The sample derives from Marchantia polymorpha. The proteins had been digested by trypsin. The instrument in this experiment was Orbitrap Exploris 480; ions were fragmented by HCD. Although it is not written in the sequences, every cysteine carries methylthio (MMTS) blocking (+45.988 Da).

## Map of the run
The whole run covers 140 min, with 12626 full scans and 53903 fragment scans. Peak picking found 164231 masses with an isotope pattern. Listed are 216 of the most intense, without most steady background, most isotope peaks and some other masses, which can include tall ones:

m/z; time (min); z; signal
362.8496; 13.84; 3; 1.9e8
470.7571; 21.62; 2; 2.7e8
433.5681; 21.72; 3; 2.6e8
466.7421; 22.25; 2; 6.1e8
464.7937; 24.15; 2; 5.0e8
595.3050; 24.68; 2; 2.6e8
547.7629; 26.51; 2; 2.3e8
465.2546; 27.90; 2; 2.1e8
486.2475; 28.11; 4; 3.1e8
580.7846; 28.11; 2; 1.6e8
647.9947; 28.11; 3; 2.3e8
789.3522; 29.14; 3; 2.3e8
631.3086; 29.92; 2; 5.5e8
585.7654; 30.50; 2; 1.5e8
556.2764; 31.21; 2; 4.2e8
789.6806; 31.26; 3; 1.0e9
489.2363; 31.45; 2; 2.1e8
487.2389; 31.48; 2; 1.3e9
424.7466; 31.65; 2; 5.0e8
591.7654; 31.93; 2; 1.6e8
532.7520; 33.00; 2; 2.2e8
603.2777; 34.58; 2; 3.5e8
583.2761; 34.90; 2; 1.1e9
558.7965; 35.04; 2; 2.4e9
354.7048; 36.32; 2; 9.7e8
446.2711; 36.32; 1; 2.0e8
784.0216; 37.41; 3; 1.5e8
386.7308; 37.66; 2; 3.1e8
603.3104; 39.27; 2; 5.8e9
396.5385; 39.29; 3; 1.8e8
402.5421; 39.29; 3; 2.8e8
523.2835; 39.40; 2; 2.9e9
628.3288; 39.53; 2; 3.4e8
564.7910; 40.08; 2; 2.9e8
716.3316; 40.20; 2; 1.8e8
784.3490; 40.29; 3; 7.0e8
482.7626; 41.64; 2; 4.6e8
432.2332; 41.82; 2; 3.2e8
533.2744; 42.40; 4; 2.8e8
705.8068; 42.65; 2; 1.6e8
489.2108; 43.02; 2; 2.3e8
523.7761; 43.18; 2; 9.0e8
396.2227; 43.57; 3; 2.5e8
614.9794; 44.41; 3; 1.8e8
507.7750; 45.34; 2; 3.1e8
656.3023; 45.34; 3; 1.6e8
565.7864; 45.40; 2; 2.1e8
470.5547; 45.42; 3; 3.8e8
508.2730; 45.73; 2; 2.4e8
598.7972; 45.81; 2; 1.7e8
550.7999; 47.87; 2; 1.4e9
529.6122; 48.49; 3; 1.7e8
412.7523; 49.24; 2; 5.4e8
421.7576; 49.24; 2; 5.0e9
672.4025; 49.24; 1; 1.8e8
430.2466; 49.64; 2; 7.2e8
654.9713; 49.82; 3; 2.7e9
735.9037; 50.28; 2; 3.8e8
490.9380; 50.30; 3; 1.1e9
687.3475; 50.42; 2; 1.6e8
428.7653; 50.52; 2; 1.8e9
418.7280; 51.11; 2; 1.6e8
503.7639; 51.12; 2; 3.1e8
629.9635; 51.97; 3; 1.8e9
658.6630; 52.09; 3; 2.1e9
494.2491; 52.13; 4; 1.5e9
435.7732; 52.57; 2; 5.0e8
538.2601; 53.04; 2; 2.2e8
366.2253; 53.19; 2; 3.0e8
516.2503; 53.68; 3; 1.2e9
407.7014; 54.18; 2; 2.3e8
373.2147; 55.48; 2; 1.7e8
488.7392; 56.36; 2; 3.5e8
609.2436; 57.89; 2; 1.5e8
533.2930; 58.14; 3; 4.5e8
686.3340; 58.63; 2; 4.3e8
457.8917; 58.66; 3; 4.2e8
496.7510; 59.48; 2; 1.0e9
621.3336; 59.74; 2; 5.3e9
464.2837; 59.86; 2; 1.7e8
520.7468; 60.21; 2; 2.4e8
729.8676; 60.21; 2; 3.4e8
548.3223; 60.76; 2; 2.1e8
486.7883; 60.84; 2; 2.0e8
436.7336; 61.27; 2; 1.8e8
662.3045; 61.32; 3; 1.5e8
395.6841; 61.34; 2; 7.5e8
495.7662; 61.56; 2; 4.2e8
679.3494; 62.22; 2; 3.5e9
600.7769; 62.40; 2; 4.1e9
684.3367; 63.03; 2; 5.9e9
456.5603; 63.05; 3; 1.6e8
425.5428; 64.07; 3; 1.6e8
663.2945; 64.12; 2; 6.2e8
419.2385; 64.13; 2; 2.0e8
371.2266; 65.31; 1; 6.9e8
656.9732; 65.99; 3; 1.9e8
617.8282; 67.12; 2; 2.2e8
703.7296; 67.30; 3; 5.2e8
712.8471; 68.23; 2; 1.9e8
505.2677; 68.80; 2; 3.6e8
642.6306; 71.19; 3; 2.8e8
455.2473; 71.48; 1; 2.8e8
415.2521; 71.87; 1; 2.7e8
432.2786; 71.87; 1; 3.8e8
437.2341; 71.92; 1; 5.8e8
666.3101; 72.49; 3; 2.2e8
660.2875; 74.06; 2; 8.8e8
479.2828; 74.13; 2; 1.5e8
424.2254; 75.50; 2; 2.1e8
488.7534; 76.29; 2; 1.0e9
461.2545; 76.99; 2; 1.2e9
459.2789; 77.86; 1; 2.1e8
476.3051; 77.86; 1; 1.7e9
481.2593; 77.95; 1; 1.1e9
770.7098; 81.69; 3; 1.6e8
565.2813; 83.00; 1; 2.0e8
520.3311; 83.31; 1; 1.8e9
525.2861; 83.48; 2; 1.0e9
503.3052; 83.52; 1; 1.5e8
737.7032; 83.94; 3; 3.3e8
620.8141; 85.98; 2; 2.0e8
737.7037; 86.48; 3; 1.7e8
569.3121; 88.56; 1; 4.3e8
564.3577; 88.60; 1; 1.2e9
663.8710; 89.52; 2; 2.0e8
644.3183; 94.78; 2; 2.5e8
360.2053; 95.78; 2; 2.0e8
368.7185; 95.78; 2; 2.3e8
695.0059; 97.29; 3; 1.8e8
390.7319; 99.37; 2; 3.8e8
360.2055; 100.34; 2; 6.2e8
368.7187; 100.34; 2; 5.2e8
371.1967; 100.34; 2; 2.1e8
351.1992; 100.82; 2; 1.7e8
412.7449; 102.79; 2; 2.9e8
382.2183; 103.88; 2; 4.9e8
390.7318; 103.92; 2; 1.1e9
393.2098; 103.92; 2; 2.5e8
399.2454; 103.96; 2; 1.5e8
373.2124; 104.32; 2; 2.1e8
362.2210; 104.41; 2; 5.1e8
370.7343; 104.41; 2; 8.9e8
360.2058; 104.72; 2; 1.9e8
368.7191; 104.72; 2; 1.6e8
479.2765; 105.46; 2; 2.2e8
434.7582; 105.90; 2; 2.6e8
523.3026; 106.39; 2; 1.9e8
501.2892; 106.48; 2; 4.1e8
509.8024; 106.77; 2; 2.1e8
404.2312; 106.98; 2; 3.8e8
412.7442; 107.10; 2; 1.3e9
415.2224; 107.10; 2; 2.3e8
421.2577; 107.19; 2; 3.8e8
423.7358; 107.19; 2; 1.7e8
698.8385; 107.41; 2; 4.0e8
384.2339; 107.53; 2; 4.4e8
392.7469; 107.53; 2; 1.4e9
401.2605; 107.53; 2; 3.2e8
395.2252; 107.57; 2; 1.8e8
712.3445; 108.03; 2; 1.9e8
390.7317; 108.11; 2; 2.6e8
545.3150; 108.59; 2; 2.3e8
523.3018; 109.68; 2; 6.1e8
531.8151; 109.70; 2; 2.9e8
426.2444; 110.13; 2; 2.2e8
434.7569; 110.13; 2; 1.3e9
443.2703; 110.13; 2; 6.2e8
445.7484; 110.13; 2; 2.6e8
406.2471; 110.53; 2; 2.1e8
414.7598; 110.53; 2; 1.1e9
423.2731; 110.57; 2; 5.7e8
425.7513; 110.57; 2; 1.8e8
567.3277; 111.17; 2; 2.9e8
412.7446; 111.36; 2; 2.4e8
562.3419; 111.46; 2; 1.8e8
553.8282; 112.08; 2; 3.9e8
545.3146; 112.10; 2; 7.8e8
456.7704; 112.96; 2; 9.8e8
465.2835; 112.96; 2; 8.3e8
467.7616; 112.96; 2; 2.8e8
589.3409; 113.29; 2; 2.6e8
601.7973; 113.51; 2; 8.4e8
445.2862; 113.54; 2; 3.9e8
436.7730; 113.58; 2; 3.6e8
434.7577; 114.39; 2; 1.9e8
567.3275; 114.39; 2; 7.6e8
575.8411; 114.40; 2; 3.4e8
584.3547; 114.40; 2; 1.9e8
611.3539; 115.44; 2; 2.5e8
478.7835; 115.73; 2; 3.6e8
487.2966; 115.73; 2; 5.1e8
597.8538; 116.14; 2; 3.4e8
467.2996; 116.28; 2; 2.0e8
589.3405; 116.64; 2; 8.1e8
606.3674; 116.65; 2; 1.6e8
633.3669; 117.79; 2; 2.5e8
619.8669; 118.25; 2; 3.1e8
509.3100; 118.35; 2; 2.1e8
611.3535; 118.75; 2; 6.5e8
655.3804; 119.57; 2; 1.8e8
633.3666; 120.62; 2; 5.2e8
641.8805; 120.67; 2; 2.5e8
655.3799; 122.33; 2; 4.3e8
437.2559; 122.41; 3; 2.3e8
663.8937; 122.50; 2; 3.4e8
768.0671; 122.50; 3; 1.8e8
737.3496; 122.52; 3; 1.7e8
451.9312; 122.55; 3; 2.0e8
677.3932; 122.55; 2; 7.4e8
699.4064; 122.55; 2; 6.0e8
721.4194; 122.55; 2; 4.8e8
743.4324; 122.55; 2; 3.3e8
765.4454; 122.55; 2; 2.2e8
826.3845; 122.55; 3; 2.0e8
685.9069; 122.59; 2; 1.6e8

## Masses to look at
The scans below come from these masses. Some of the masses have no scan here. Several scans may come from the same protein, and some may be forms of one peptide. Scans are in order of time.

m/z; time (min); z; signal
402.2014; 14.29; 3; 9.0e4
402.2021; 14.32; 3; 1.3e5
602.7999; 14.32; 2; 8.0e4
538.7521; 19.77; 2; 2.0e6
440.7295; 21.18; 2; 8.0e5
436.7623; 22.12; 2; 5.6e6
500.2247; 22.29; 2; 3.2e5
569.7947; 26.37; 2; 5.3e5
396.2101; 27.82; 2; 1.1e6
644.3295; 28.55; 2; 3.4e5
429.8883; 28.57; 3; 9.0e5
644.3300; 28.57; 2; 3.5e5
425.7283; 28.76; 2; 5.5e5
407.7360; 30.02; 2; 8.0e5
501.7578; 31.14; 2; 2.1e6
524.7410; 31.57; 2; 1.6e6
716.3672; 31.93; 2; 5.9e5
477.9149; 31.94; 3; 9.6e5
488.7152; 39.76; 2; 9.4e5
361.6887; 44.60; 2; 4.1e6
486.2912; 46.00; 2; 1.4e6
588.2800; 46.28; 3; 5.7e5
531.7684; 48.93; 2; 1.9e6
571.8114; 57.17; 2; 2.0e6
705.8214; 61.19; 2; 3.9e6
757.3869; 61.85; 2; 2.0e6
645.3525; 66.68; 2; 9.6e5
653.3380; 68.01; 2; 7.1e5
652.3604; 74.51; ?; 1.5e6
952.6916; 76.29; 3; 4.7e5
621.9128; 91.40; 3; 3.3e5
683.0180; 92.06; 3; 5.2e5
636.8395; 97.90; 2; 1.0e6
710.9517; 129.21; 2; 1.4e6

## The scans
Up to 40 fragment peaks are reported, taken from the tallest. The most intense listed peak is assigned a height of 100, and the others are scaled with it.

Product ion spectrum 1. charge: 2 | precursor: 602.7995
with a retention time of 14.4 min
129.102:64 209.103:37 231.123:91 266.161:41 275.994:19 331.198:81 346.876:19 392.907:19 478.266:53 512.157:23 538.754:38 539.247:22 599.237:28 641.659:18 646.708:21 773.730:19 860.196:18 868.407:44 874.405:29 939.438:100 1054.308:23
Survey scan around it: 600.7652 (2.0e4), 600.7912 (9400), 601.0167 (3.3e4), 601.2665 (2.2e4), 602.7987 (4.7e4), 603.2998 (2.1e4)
Top hit: KHATSSDFPSK, 0.99
Matched peaks:
331.198  y3
478.266  y4
868.407  y8
939.438  y9
538.754  y10++
266.161  b2
874.405  b8
129.102  y1-H2O
209.103  int HA

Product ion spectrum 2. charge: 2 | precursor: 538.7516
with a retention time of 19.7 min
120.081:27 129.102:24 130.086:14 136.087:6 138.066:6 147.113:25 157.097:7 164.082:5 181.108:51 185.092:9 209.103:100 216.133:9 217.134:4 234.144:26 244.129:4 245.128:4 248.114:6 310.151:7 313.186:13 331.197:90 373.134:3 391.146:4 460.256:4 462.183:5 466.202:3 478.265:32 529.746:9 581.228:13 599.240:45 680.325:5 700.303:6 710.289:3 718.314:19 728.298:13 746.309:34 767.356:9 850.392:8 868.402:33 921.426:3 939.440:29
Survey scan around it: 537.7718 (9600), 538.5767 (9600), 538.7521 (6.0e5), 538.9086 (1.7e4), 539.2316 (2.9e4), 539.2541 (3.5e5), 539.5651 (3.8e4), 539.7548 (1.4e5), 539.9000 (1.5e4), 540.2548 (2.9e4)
Compared with scan 1, the neutral mass is about 128.10 Da lighter. Shared peaks include that scan's y3, y4, y8 and y9. Moved by the same mass: scan 1's b8 to 746.309 (b7 here).
Top hit: HATSSDFPSK, 0.99
Matched peaks:
147.113  y1
234.144  y2
331.197  y3
478.265  y4
680.325  y6
767.356  y7
868.402  y8
939.440  y9
209.103  b2
310.151  b3
599.240  b6
746.309  b7
129.102  y1-H2O
130.086  y1-NH3
216.133  y2-H2O
313.186  y3-H2O
460.256  y4-H2O
850.392  y8-H2O
921.426  y9-H2O
466.202  b5-H2O
581.228  b6-H2O
728.298  b7-H2O
181.108  a2
718.314  a7
529.746  p-H2O++
157.097  int PS-CO
185.092  int PS
217.134  int FP-CO
245.128  int FP
391.146  int TSSD
120.081  imm(F)

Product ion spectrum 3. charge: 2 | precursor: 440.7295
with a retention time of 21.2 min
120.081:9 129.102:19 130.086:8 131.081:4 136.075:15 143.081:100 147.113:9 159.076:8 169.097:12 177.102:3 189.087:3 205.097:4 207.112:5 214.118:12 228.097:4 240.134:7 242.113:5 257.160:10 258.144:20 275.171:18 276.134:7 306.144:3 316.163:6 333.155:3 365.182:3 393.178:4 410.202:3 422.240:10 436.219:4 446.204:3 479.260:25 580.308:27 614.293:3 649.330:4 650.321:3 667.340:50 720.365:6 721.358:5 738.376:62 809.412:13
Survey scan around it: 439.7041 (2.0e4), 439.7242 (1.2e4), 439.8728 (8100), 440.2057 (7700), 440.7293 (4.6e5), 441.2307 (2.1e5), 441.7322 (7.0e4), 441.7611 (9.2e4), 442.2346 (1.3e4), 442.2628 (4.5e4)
Top hit: AAASTGFQK, 0.99
Matched peaks:
147.113  y1
275.171  y2
422.240  y3
479.260  y4
240.134  y4++
580.308  y5
667.340  y6
738.376  y7
809.412  y8
143.081  b2
214.118  b3
129.102  y1-H2O
130.086  y1-NH3
257.160  y2-H2O
258.144  y2-NH3
649.330  y6-H2O
720.365  y7-H2O
131.081  int AS-CO
159.076  int AS
177.102  int GF-CO
189.087  int ST
205.097  int GF
276.134  int FQ
306.144  int TGF
333.155  int GFQ
393.178  int STGF
120.081  imm(F)

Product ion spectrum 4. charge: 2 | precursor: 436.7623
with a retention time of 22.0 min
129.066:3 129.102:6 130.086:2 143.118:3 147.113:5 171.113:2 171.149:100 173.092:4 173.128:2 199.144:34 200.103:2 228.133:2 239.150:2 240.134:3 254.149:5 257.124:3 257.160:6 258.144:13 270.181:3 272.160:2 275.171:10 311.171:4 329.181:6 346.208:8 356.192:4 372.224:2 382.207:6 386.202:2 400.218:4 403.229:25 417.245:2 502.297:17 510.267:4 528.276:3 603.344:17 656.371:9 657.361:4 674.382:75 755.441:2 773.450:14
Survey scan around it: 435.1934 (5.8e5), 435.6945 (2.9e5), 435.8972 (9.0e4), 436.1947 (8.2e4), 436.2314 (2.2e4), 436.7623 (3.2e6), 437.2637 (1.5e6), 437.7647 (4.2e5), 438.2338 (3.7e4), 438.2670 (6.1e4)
Top hit: VVATVGAQK, 0.99
Matched peaks:
147.113  y1
275.171  y2
346.208  y3
403.229  y4
502.297  y5
603.344  y6
674.382  y7
773.450  y8
199.144  b2
270.181  b3
129.102  y1-H2O
130.086  y1-NH3
257.160  y2-H2O
258.144  y2-NH3
329.181  y3-NH3
386.202  y4-NH3
656.371  y7-H2O
657.361  y7-NH3
755.441  y8-H2O
171.149  a2
129.066  int GA
143.118  int VA-CO
171.113  int VA
173.092  int AT
200.103  int AQ
228.133  int VGA
254.149  int VAT-H2O
257.124  int GAQ
272.160  int VAT
356.192  int VGAQ

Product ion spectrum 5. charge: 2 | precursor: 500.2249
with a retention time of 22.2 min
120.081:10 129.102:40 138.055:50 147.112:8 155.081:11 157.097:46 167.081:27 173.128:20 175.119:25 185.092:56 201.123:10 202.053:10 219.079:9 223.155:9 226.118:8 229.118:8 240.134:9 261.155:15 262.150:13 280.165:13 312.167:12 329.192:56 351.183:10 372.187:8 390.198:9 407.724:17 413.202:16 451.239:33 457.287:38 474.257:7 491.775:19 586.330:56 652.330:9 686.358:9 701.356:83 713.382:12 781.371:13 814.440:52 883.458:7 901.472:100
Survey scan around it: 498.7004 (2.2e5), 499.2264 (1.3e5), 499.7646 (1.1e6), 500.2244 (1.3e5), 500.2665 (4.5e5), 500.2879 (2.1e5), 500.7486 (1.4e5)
Top hit: AM(ox)EYVENK, 0.90
Matched peaks:
147.112  y1
261.155  y2
390.198  y3
652.330  y5
781.371  y6
219.079  b2
129.102  y1-H2O
372.187  y3-H2O
155.081  b2-CH4SO

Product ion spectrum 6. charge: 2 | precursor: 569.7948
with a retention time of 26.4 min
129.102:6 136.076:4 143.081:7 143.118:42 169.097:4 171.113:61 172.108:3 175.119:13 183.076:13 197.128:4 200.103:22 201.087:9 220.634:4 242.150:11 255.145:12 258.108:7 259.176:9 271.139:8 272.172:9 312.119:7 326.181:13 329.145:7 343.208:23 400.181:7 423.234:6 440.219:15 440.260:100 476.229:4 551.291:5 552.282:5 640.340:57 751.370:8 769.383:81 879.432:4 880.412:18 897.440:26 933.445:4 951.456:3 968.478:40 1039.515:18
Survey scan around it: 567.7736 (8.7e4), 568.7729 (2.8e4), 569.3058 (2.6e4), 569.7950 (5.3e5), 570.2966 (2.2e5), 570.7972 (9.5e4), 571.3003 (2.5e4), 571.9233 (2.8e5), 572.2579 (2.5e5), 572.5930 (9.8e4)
Top hit: VAAQEAEPAPR, 0.99
Matched peaks:
175.119  y1
272.172  y2
343.208  y3
440.260  y4
640.340  y6
769.383  y7
897.440  y8
968.478  y9
1039.515  y10
171.113  b2
242.150  b3
255.145  y2-NH3
326.181  y3-NH3
423.234  y4-NH3
551.291  y5-H2O
751.370  y7-H2O
879.432  y8-H2O
880.412  y8-NH3
440.219  y8-H2O++
951.456  y9-NH3
476.229  y9-NH3++
552.282  b6-H2O
143.118  a2
143.081  int AA
169.097  int PA
172.108  int AQ-CO
183.076  int EA-H2O
200.103  int AQ
201.087  int EA
258.108  int QE
271.139  int AAQ
329.145  int AQE
400.181  int AAQE

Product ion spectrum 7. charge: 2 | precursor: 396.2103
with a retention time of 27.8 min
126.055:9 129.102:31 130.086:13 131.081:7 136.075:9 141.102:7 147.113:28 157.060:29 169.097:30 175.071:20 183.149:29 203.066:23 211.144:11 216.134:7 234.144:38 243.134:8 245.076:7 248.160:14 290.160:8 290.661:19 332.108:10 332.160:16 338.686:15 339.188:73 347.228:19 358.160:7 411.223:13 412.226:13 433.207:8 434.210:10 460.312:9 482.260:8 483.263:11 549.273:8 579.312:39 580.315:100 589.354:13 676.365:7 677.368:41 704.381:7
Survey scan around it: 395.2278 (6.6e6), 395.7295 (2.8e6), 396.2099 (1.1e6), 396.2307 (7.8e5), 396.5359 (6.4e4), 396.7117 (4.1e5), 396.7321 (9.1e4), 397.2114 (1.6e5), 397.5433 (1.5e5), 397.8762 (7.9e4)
Top hit: SDEIISK, 0.99
Matched peaks:
147.113  y1
234.144  y2
347.228  y3
460.312  y4
589.354  y5
704.381  y6
203.066  b2
332.108  b3
129.102  y1-H2O
130.086  y1-NH3
216.134  y2-H2O
175.071  a2
358.160  int DEI

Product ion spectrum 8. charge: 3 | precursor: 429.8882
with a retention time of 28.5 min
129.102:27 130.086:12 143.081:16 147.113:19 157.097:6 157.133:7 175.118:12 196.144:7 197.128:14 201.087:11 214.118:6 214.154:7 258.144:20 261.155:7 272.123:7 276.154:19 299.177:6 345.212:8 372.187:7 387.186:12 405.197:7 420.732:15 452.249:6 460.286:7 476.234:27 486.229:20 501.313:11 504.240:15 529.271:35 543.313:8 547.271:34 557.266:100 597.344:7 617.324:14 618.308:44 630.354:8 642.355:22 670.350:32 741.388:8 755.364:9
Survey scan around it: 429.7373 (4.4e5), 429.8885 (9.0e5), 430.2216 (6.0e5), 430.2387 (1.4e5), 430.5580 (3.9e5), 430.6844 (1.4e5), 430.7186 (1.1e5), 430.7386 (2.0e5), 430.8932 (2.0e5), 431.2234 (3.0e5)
Top hit: EREAAIAAAEEK, 0.99
Matched peaks:
147.113  y1
276.154  y2
405.197  y3
476.234  y4
547.271  y5
618.308  y6
486.229  b4
557.266  b5
670.350  b6
741.388  b7
129.102  y1-H2O
130.086  y1-NH3
258.144  y2-H2O
387.186  y3-H2O
529.271  a5
642.355  a6
143.081  int AA
201.087  int EA
214.118  int AAA
272.123  int EAA

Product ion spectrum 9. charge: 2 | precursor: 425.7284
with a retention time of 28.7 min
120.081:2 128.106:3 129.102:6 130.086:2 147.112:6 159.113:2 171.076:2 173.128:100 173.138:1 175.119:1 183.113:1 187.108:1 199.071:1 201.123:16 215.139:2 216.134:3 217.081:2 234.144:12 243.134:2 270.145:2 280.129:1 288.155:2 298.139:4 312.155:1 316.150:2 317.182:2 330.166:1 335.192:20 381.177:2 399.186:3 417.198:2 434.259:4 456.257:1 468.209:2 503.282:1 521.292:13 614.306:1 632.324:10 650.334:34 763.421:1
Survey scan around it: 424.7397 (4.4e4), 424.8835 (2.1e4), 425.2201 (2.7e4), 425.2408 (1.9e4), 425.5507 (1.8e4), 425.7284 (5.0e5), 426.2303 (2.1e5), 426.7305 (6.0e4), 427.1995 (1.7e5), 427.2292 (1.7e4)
Top hit: SLESVTSK, 0.99
Matched peaks:
147.112  y1
234.144  y2
335.192  y3
434.259  y4
521.292  y5
650.334  y6
763.421  y7
201.123  b2
330.166  b3
417.198  b4
129.102  y1-H2O
130.086  y1-NH3
216.134  y2-H2O
317.182  y3-H2O
503.282  y5-H2O
632.324  y6-H2O
183.113  b2-H2O
312.155  b3-H2O
399.186  b4-H2O
173.128  a2
159.113  int SV-CO
187.108  int SV
199.071  int ES-H2O
215.139  int LE-CO
217.081  int ES
243.134  int LE
270.145  int SVT-H2O
288.155  int SVT
298.139  int ESV-H2O
316.150  int ESV

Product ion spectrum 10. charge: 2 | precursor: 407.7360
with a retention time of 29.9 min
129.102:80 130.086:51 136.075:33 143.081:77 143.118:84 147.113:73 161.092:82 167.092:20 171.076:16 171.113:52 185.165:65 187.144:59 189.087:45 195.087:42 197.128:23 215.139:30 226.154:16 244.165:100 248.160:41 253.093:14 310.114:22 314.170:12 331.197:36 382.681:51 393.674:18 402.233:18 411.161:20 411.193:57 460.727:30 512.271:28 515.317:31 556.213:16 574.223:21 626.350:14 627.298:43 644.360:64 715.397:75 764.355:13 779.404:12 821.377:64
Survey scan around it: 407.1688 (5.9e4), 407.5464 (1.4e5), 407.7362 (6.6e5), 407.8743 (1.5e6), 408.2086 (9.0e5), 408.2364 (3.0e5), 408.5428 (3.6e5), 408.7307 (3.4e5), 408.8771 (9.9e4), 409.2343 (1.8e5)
Top hit: VAELASPK, 0.99
Matched peaks:
147.113  y1
244.165  y2
331.197  y3
402.233  y4
515.317  y5
644.360  y6
715.397  y7
171.113  b2
129.102  y1-H2O
130.086  y1-NH3
226.154  y2-H2O
314.170  y3-NH3
626.350  y6-H2O
143.118  a2

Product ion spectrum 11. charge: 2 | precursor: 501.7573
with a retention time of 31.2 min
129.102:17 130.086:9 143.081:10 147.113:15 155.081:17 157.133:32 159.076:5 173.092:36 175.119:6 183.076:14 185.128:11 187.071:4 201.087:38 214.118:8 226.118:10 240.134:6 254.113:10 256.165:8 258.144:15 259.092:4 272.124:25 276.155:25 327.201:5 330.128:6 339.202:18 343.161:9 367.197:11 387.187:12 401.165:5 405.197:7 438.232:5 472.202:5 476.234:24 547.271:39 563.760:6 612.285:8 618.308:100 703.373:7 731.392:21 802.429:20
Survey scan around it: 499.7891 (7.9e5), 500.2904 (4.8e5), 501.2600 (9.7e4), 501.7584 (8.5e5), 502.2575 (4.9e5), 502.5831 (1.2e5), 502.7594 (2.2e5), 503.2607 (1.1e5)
Against scan 8, the neutral mass is about 285.14 Da lighter. The peaks in common include that scan's y1, y2, y3, y4, y5 and y6. Moved by the same mass: scan 8's b4 to 201.087 (b2 here), b5 to 272.124 (b3 here).
Top hit: EAAIAAAEEK, 0.99
Matched peaks:
147.113  y1
276.155  y2
405.197  y3
476.234  y4
547.271  y5
618.308  y6
731.392  y7
802.429  y8
201.087  b2
272.124  b3
129.102  y1-H2O
130.086  y1-NH3
258.144  y2-H2O
387.187  y3-H2O
183.076  b2-H2O
254.113  b3-H2O
367.197  b4-H2O
438.232  b5-H2O
173.092  a2
143.081  int AA
157.133  int AI-CO
185.128  int AI
214.118  int AAA
256.165  int AAI
259.092  int EE
327.201  int AAIA
330.128  int AEE
343.161  int AAAE
401.165  int AAEE

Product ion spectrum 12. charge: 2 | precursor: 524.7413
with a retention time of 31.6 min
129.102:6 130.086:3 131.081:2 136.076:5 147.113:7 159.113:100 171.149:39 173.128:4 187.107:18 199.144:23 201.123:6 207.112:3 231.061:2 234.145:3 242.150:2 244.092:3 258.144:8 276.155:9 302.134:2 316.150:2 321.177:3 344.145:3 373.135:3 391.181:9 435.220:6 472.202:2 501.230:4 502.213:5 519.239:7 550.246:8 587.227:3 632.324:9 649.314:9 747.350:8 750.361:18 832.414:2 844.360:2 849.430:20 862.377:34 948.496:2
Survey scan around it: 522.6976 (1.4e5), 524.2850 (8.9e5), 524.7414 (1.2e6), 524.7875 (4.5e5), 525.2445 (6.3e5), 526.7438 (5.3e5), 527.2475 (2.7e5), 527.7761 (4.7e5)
Top hit: SVDDIQDEK, 0.99
Matched peaks:
147.113  y1
276.155  y2
391.181  y3
519.239  y4
632.324  y5
747.350  y6
862.377  y7
187.107  b2
302.134  b3
129.102  y1-H2O
130.086  y1-NH3
258.144  y2-H2O
501.230  y4-H2O
502.213  y4-NH3
844.360  y7-H2O
159.113  a2
231.061  int DD
242.150  int IQ
244.092  int QD
344.145  int DDI
373.135  int QDE
472.202  int DDIQ
Likely interfering peptide: VVVTVDNSSK, charge 2, m/z 524.28; its peaks: b2 199.144, y2 234.145, y3 321.177, y4 435.220, y5 550.246, y6 649.314, y7 750.361, y8 849.430, y9 948.496

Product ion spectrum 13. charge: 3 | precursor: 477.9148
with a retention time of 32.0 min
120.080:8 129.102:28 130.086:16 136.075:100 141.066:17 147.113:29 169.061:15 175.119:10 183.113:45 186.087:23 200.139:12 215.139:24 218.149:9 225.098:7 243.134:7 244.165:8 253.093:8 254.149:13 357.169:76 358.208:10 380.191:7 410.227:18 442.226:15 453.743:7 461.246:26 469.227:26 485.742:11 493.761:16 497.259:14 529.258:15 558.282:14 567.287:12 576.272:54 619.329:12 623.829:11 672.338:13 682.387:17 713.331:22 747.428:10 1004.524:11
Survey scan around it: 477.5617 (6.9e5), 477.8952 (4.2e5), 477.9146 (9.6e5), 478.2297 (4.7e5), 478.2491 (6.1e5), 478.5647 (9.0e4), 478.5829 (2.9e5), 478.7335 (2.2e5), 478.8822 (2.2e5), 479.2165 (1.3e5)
Top hit: ANLEEQKEETLK, 0.99
Matched peaks:
147.113  y1
619.329  y5
747.428  y6
1004.524  y8
567.287  y9++
623.829  y10++
186.087  b2
129.102  y1-H2O
130.086  y1-NH3
493.761  y8-H2O++
558.282  y9-H2O++
672.338  y11-NH3++
169.061  b2-NH3

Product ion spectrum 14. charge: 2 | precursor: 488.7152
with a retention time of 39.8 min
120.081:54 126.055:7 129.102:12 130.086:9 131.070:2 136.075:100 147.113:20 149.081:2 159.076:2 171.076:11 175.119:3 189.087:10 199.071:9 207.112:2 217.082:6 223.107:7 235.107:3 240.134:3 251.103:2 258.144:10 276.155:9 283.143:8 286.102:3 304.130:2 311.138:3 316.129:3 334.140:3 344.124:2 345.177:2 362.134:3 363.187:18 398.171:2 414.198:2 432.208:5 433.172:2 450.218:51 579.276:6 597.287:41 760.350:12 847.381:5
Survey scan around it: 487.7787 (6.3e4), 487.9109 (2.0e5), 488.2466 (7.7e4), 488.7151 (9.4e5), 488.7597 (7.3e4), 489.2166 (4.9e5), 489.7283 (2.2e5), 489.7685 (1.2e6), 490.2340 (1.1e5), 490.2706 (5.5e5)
Top hit: ESYFSSEK, 0.99
Matched peaks:
147.113  y1
276.155  y2
363.187  y3
450.218  y4
597.287  y5
760.350  y6
847.381  y7
217.082  b2
129.102  y1-H2O
130.086  y1-NH3
258.144  y2-H2O
345.177  y3-H2O
432.208  y4-H2O
579.276  y5-H2O
199.071  b2-H2O
362.134  b3-H2O
189.087  a2
207.112  int FS-CO
223.107  int SY-CO
235.107  int FS
251.103  int SY
283.143  int YF-CO
311.138  int YF
398.171  int SYF
120.081  imm(F)
136.075  imm(Y)

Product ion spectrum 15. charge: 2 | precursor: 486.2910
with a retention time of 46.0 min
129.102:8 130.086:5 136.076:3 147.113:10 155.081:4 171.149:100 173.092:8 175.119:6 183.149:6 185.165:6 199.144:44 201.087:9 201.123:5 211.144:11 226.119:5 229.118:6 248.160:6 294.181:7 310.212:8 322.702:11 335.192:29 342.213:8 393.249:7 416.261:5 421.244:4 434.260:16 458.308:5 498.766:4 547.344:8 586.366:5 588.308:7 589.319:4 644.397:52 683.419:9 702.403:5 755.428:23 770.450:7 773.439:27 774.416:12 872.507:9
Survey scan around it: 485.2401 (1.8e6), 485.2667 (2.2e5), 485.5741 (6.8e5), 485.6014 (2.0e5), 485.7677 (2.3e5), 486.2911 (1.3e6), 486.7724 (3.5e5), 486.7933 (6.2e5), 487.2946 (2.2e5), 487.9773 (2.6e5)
Top hit: VVEPLVSTK, 0.99
Matched peaks:
147.113  y1
248.160  y2
335.192  y3
434.260  y4
547.344  y5
644.397  y6
322.702  y6++
773.439  y7
872.507  y8
199.144  b2
129.102  y1-H2O
130.086  y1-NH3
755.428  y7-H2O
171.149  a2
183.149  int PL-CO
201.123  int VE-CO
211.144  int PL
229.118  int VE
310.212  int PLV

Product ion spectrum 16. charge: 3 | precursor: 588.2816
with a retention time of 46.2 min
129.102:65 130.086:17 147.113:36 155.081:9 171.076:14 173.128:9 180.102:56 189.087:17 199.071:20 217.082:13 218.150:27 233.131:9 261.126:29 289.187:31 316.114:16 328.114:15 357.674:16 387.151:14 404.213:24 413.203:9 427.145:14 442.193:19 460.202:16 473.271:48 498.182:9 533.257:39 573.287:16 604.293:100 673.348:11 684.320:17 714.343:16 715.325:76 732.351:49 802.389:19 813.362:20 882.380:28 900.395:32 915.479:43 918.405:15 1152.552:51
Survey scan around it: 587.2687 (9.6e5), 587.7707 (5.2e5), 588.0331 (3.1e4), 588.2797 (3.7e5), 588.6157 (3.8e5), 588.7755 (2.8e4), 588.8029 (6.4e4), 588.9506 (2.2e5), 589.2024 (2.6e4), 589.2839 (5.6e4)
Top hit: ESELKDESLQAEDAAK, 0.99
Matched peaks:
147.113  y1
218.150  y2
289.187  y3
404.213  y4
533.257  y5
604.293  y6
732.351  y7
217.082  b2
918.405  b8
129.102  y1-H2O
130.086  y1-NH3
714.343  y7-H2O
715.325  y7-NH3
357.674  y7-H2O++
199.071  b2-H2O
328.114  b3-H2O
684.320  b6-H2O
813.362  b7-H2O
900.395  b8-H2O
189.087  a2
316.114  int AED
387.151  int AEDA
460.202  int KDES

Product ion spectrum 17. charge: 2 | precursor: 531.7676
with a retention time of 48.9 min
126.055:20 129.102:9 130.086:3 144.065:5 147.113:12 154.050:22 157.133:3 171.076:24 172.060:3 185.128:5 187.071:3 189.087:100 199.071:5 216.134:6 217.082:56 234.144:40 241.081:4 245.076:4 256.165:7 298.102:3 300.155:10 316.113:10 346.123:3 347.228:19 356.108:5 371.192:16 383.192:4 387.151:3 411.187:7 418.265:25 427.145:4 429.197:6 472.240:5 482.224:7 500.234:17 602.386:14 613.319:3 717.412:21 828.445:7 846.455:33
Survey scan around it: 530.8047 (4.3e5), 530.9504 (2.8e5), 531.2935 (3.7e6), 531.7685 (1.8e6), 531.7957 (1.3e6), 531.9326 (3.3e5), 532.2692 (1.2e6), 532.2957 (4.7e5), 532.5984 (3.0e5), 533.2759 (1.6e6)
Top hit: SEEDALAISK, 0.99
Matched peaks:
147.113  y1
234.144  y2
347.228  y3
418.265  y4
602.386  y6
717.412  y7
846.455  y8
217.082  b2
346.123  b3
129.102  y1-H2O
130.086  y1-NH3
216.134  y2-H2O
828.445  y8-H2O
199.071  b2-H2O
189.087  a2
157.133  int AL-CO
185.128  int AL
187.071  int DA
245.076  int ED
256.165  int ALA
298.102  int EDA-H2O
300.155  int DAL
316.113  int EDA
371.192  int DALA
429.197  int EDAL

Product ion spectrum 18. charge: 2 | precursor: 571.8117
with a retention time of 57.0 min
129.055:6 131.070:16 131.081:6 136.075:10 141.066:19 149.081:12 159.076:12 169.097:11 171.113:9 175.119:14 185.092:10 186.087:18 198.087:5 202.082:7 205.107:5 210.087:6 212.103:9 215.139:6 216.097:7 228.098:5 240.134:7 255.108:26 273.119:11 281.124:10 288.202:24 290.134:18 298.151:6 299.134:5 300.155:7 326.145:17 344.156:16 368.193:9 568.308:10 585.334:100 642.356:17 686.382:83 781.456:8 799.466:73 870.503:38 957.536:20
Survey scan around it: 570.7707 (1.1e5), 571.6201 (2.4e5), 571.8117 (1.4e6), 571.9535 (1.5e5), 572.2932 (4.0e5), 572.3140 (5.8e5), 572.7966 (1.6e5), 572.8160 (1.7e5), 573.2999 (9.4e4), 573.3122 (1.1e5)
Top hit: GGASALTPAELR, 0.99
Matched peaks:
175.119  y1
288.202  y2
585.334  y5
686.382  y6
799.466  y7
870.503  y8
957.536  y9
186.087  b3
273.119  b4
344.156  b5
568.308  y5-NH3
781.456  y7-H2O
255.108  b4-H2O
326.145  b5-H2O
131.081  int AS-CO
141.066  int AS-H2O
159.076  int AS
169.097  int PA
198.087  int GAS-H2O
215.139  int LT
216.097  int GAS

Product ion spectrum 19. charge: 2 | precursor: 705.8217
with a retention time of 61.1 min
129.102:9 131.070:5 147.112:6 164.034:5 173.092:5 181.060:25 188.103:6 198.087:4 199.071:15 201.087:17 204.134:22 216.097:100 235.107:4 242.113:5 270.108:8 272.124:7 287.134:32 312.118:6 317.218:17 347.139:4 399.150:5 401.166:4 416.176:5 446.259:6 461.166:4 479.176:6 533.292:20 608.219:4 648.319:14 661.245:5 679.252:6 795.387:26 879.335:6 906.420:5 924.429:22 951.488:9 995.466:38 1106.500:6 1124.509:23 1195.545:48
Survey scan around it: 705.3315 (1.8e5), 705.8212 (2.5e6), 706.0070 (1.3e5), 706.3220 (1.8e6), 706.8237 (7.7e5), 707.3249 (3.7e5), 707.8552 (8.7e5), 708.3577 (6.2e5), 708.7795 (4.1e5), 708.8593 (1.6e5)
Top hit: SQAEAEFDSEIGK, 0.99
Matched peaks:
147.112  y1
204.134  y2
317.218  y3
446.259  y4
533.292  y5
648.319  y6
795.387  y7
924.429  y8
995.466  y9
1124.509  y10
1195.545  y11
216.097  b2
287.134  b3
416.176  b4
129.102  y1-H2O
906.420  y8-H2O
1106.500  y10-H2O
198.087  b2-H2O
199.071  b2-NH3
270.108  b3-NH3
399.150  b4-NH3
188.103  a2
173.092  int AE-CO
201.087  int AE
272.124  int AEA
401.166  int AEAE
479.176  int EFDS

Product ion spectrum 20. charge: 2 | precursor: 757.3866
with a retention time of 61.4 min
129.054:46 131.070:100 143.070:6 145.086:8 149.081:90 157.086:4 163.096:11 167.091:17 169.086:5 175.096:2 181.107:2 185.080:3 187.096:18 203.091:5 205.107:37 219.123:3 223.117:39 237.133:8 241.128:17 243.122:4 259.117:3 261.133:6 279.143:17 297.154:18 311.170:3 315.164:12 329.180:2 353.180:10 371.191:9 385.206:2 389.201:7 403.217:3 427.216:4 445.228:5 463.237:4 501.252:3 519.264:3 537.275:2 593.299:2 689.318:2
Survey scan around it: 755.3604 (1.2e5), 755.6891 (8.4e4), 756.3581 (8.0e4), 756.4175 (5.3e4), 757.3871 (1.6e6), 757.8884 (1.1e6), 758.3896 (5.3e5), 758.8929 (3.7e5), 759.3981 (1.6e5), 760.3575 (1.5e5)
Top hit: no confident match

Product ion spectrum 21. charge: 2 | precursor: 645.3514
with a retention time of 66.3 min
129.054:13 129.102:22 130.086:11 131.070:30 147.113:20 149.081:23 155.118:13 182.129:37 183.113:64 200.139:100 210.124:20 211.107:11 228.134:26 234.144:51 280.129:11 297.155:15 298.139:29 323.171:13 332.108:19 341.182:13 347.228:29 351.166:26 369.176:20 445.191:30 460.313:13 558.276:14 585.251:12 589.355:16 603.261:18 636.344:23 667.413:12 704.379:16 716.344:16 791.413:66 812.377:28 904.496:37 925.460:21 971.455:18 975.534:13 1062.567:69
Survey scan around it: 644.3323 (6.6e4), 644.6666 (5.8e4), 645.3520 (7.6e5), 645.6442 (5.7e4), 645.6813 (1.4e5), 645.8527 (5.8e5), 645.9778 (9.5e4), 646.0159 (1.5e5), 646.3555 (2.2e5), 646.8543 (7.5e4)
Compared with scan 7, the neutral mass is about 498.28 Da heavier. The peaks in common include that scan's y1, y2, y3, y4, y5 and y6.
Top hit: QVSALSDEIISK, 0.99
Matched peaks:
147.113  y1
234.144  y2
347.228  y3
460.313  y4
589.355  y5
704.379  y6
791.413  y7
904.496  y8
975.534  y9
1062.567  y10
228.134  b2
129.102  y1-H2O
130.086  y1-NH3
210.124  b2-H2O
211.107  b2-NH3
297.155  b3-H2O
298.139  b3-NH3
369.176  b4-NH3
812.377  b8-H2O
925.460  b9-H2O
200.139  a2
636.344  p-H2O++
332.108  int SDE
445.191  int LSDE

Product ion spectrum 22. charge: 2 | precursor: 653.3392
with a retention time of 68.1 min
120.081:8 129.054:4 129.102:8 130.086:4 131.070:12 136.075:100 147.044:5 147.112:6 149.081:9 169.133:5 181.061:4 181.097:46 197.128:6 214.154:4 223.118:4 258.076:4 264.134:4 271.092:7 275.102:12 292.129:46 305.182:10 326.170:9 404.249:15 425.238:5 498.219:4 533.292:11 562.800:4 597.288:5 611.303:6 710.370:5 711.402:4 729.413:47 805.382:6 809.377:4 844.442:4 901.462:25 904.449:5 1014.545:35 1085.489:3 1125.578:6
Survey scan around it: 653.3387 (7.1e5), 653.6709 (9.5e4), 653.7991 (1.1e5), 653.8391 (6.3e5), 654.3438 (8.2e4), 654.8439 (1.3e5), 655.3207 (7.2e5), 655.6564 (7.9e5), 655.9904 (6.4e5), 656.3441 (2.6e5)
Top hit: YQLGDPVEVGTK, 0.99
Matched peaks:
147.112  y1
305.182  y3
404.249  y4
533.292  y5
729.413  y7
844.442  y8
901.462  y9
1014.545  y10
292.129  b2
129.102  y1-H2O
130.086  y1-NH3
711.402  y7-H2O
1125.578  y11-NH3
562.800  y11-H2O++
275.102  b2-NH3
264.134  a2
169.133  int PV-CO
197.128  int PV
326.170  int PVE
425.238  int PVEV
136.075  imm(Y)

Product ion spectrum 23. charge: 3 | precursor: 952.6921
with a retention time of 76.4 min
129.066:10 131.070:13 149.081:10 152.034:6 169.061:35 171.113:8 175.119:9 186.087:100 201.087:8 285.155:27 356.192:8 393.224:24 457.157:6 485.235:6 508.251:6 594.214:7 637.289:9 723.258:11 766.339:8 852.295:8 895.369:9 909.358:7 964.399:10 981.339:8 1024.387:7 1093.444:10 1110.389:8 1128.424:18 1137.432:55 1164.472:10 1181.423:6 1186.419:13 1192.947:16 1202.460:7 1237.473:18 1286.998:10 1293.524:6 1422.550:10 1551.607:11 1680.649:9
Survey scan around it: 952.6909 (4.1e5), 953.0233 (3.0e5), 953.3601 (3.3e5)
Top hit: GQVAEPEDDHEEEEAES(ph)EEEDAFR, 0.98
Matched peaks:
175.119  y1
393.224  y3
508.251  y4
637.289  y5
766.339  y6
895.369  y7
1186.419  y19++
186.087  b2
285.155  b3
356.192  b4
485.235  b5
981.339  b17++
1110.389  b19++
964.399  y8-H3PO4
1093.444  y9-H3PO4
1164.472  y10-H3PO4
1293.524  y11-H3PO4
1422.550  y12-H3PO4
1551.607  y13-H3PO4
1680.649  y14-H3PO4
909.358  y15-H3PO4++
1024.387  y17-H3PO4++
1137.432  y19-H3PO4++
1237.473  y21-H3PO4++
1286.998  y22-H3PO4++
169.061  b2-NH3
171.113  int VA
201.087  int AE
457.157  int PEDD
594.214  int PEDDH
723.258  int PEDDHE

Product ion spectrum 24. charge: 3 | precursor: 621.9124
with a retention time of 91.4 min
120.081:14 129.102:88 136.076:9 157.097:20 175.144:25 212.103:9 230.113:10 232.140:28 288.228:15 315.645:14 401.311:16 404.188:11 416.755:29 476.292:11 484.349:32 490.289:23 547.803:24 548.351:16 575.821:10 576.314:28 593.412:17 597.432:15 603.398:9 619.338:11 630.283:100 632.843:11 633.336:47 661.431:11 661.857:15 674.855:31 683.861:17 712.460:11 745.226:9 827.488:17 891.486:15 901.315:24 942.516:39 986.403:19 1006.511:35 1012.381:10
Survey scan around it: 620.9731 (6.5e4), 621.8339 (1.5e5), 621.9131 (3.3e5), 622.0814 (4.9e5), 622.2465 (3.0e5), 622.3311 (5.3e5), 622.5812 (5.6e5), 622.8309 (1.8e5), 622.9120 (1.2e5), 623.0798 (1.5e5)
Top hit: not identified

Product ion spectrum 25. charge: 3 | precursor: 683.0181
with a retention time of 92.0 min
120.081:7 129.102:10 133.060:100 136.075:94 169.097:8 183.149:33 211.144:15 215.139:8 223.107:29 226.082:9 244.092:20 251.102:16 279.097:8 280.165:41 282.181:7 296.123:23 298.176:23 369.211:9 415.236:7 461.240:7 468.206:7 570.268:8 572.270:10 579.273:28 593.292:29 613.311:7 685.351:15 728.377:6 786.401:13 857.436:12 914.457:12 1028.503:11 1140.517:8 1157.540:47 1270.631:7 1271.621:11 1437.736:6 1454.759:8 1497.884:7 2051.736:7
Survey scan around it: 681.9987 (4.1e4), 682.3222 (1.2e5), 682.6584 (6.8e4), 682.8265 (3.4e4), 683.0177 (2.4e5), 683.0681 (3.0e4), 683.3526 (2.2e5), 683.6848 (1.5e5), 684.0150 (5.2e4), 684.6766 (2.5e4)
Top hit: no confident match

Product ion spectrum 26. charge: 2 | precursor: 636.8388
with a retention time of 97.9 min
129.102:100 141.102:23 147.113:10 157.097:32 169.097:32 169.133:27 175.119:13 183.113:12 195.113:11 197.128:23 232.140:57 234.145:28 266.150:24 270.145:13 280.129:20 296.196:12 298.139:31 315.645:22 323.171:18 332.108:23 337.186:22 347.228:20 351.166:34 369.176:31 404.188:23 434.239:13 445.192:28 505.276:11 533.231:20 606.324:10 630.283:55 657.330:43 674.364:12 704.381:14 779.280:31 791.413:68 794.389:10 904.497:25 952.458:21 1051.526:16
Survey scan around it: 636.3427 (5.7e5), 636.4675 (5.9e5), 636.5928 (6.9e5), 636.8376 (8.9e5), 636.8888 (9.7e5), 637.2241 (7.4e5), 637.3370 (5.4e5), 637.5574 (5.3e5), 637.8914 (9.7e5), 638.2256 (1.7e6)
Against scan 21, the neutral mass is about 17.03 Da lighter. The peaks in common include scan 21's y1, y2, y3, y6, y7 and y8.
Top hit: (pyro)-QVSALSDEIISK, 0.99
Matched peaks:
147.113  y1
234.145  y2
347.228  y3
704.381  y6
791.413  y7
904.497  y8
298.139  b3
369.176  b4
129.102  y1-H2O
280.129  b3-H2O
351.166  b4-H2O
183.113  a2
270.145  a3
332.108  int SDE
445.192  int LSDE

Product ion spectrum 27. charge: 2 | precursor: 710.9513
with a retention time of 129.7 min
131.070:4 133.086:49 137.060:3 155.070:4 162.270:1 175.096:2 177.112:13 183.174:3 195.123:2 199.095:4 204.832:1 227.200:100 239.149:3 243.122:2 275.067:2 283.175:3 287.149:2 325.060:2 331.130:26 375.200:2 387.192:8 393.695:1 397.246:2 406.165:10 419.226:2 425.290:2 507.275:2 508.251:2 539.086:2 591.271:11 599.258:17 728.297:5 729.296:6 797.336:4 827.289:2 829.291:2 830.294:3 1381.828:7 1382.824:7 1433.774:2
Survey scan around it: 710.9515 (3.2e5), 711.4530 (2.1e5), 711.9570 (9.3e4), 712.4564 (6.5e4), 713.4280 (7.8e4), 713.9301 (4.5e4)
Top hit: no reliable match

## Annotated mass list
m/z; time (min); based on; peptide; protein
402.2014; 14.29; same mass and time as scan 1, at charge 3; KHATSSDFPSK; S1 motif domain-containing protein (A0AAF6APH8)
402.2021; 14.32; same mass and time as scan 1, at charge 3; KHATSSDFPSK; S1 motif domain-containing protein (A0AAF6APH8)
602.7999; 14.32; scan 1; KHATSSDFPSK; S1 motif domain-containing protein (A0AAF6APH8)
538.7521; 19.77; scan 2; HATSSDFPSK; S1 motif domain-containing protein (A0AAF6APH8)
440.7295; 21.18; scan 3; AAASTGFQK; Uncharacterized protein (A0A176WME4)
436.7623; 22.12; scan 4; VVATVGAQK; Uncharacterized protein (A0A176WME4)
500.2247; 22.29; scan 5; AM(ox)EYVENK; S1 motif domain-containing protein (A0AAF6APH8)
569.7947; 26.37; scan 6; VAAQEAEPAPR; Homeobox domain-containing protein (A0A176VF77)
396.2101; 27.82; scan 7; SDEIISK; ATP synthase subunit b', chloroplastic (A0A176W4E8)
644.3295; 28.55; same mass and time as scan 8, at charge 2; EREAAIAAAEEK; S1 motif domain-containing protein (A0AAF6APH8)
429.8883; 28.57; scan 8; EREAAIAAAEEK; S1 motif domain-containing protein (A0AAF6APH8)
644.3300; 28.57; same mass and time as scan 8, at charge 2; EREAAIAAAEEK; S1 motif domain-containing protein (A0AAF6APH8)
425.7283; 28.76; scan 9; SLESVTSK; S1 motif domain-containing protein (A0AAF6APH8)
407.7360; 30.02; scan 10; VAELASPK; S1 motif domain-containing protein (A0AAF6APH8)
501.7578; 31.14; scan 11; EAAIAAAEEK; S1 motif domain-containing protein (A0AAF6APH8)
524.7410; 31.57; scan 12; SVDDIQDEK; S1 motif domain-containing protein (A0AAF6APH8)
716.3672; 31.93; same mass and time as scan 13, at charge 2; ANLEEQKEETLK; ATP synthase subunit b', chloroplastic (A0A176W4E8)
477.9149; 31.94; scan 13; ANLEEQKEETLK; ATP synthase subunit b', chloroplastic (A0A176W4E8)
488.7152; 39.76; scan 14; ESYFSSEK; S1 motif domain-containing protein (A0AAF6APH8)
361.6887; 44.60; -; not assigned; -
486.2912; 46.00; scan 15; VVEPLVSTK; Homeobox domain-containing protein (A0A176VF77)
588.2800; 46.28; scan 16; ESELKDESLQAEDAAK; Homeobox domain-containing protein (A0A176VF77)
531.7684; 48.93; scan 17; SEEDALAISK; Carbamoyl phosphate synthase arginine-specific large chain, chloroplastic (A0AAF6BBN6)
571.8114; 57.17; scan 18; GGASALTPAELR; S1 motif domain-containing protein (A0AAF6APH8)
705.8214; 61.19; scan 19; SQAEAEFDSEIGK; S1 motif domain-containing protein (A0AAF6APH8)
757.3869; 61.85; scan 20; not assigned; -
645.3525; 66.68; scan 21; QVSALSDEIISK; ATP synthase subunit b', chloroplastic (A0A176W4E8)
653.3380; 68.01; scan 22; YQLGDPVEVGTK; S1 motif domain-containing protein (A0AAF6APH8)
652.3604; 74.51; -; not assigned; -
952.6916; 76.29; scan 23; GQVAEPEDDHEEEEAES(ph)EEEDAFR; Homeobox domain-containing protein (A0A176VF77)
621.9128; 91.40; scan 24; not assigned; -
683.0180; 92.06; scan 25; not assigned; -
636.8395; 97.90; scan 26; (pyro)-QVSALSDEIISK; ATP synthase subunit b', chloroplastic (A0A176W4E8)
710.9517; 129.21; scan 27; not assigned; -

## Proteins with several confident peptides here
- Scans 1, 2, 5, 8, 9, 10, 11, 12, 14, 18, 19 and 22: 12 peptides of S1 motif domain-containing protein (Mp_1g12810, A0AAF6APH8). These scans cover residues 18-28, 63-74, 78-90, 240-247, 958-969, 1095-1102, 1493-1501, 1580-1587, 1702-1713 and 1976-1983 of its 1985 residues.
- Scans 3 and 4: 2 peptides of Uncharacterized protein (AXG93_1054s1010, A0A176WME4). These scans cover residues 53-61 and 64-72 of its 368 residues.
- Scans 6, 15, 16 and 23: 4 peptides of Homeobox domain-containing protein (AXG93_1923s1410, A0A176VF77). These scans cover residues 349-359, 1147-1162, 1283-1291 and 1918-1941 of its 2073 residues.
- Scans 7, 13, 21 and 26: 3 peptides of ATP synthase subunit b', chloroplastic (AXG93_3911s1640, A0A176W4E8). These scans cover residues 295-306 and 311-322 of its 328 residues.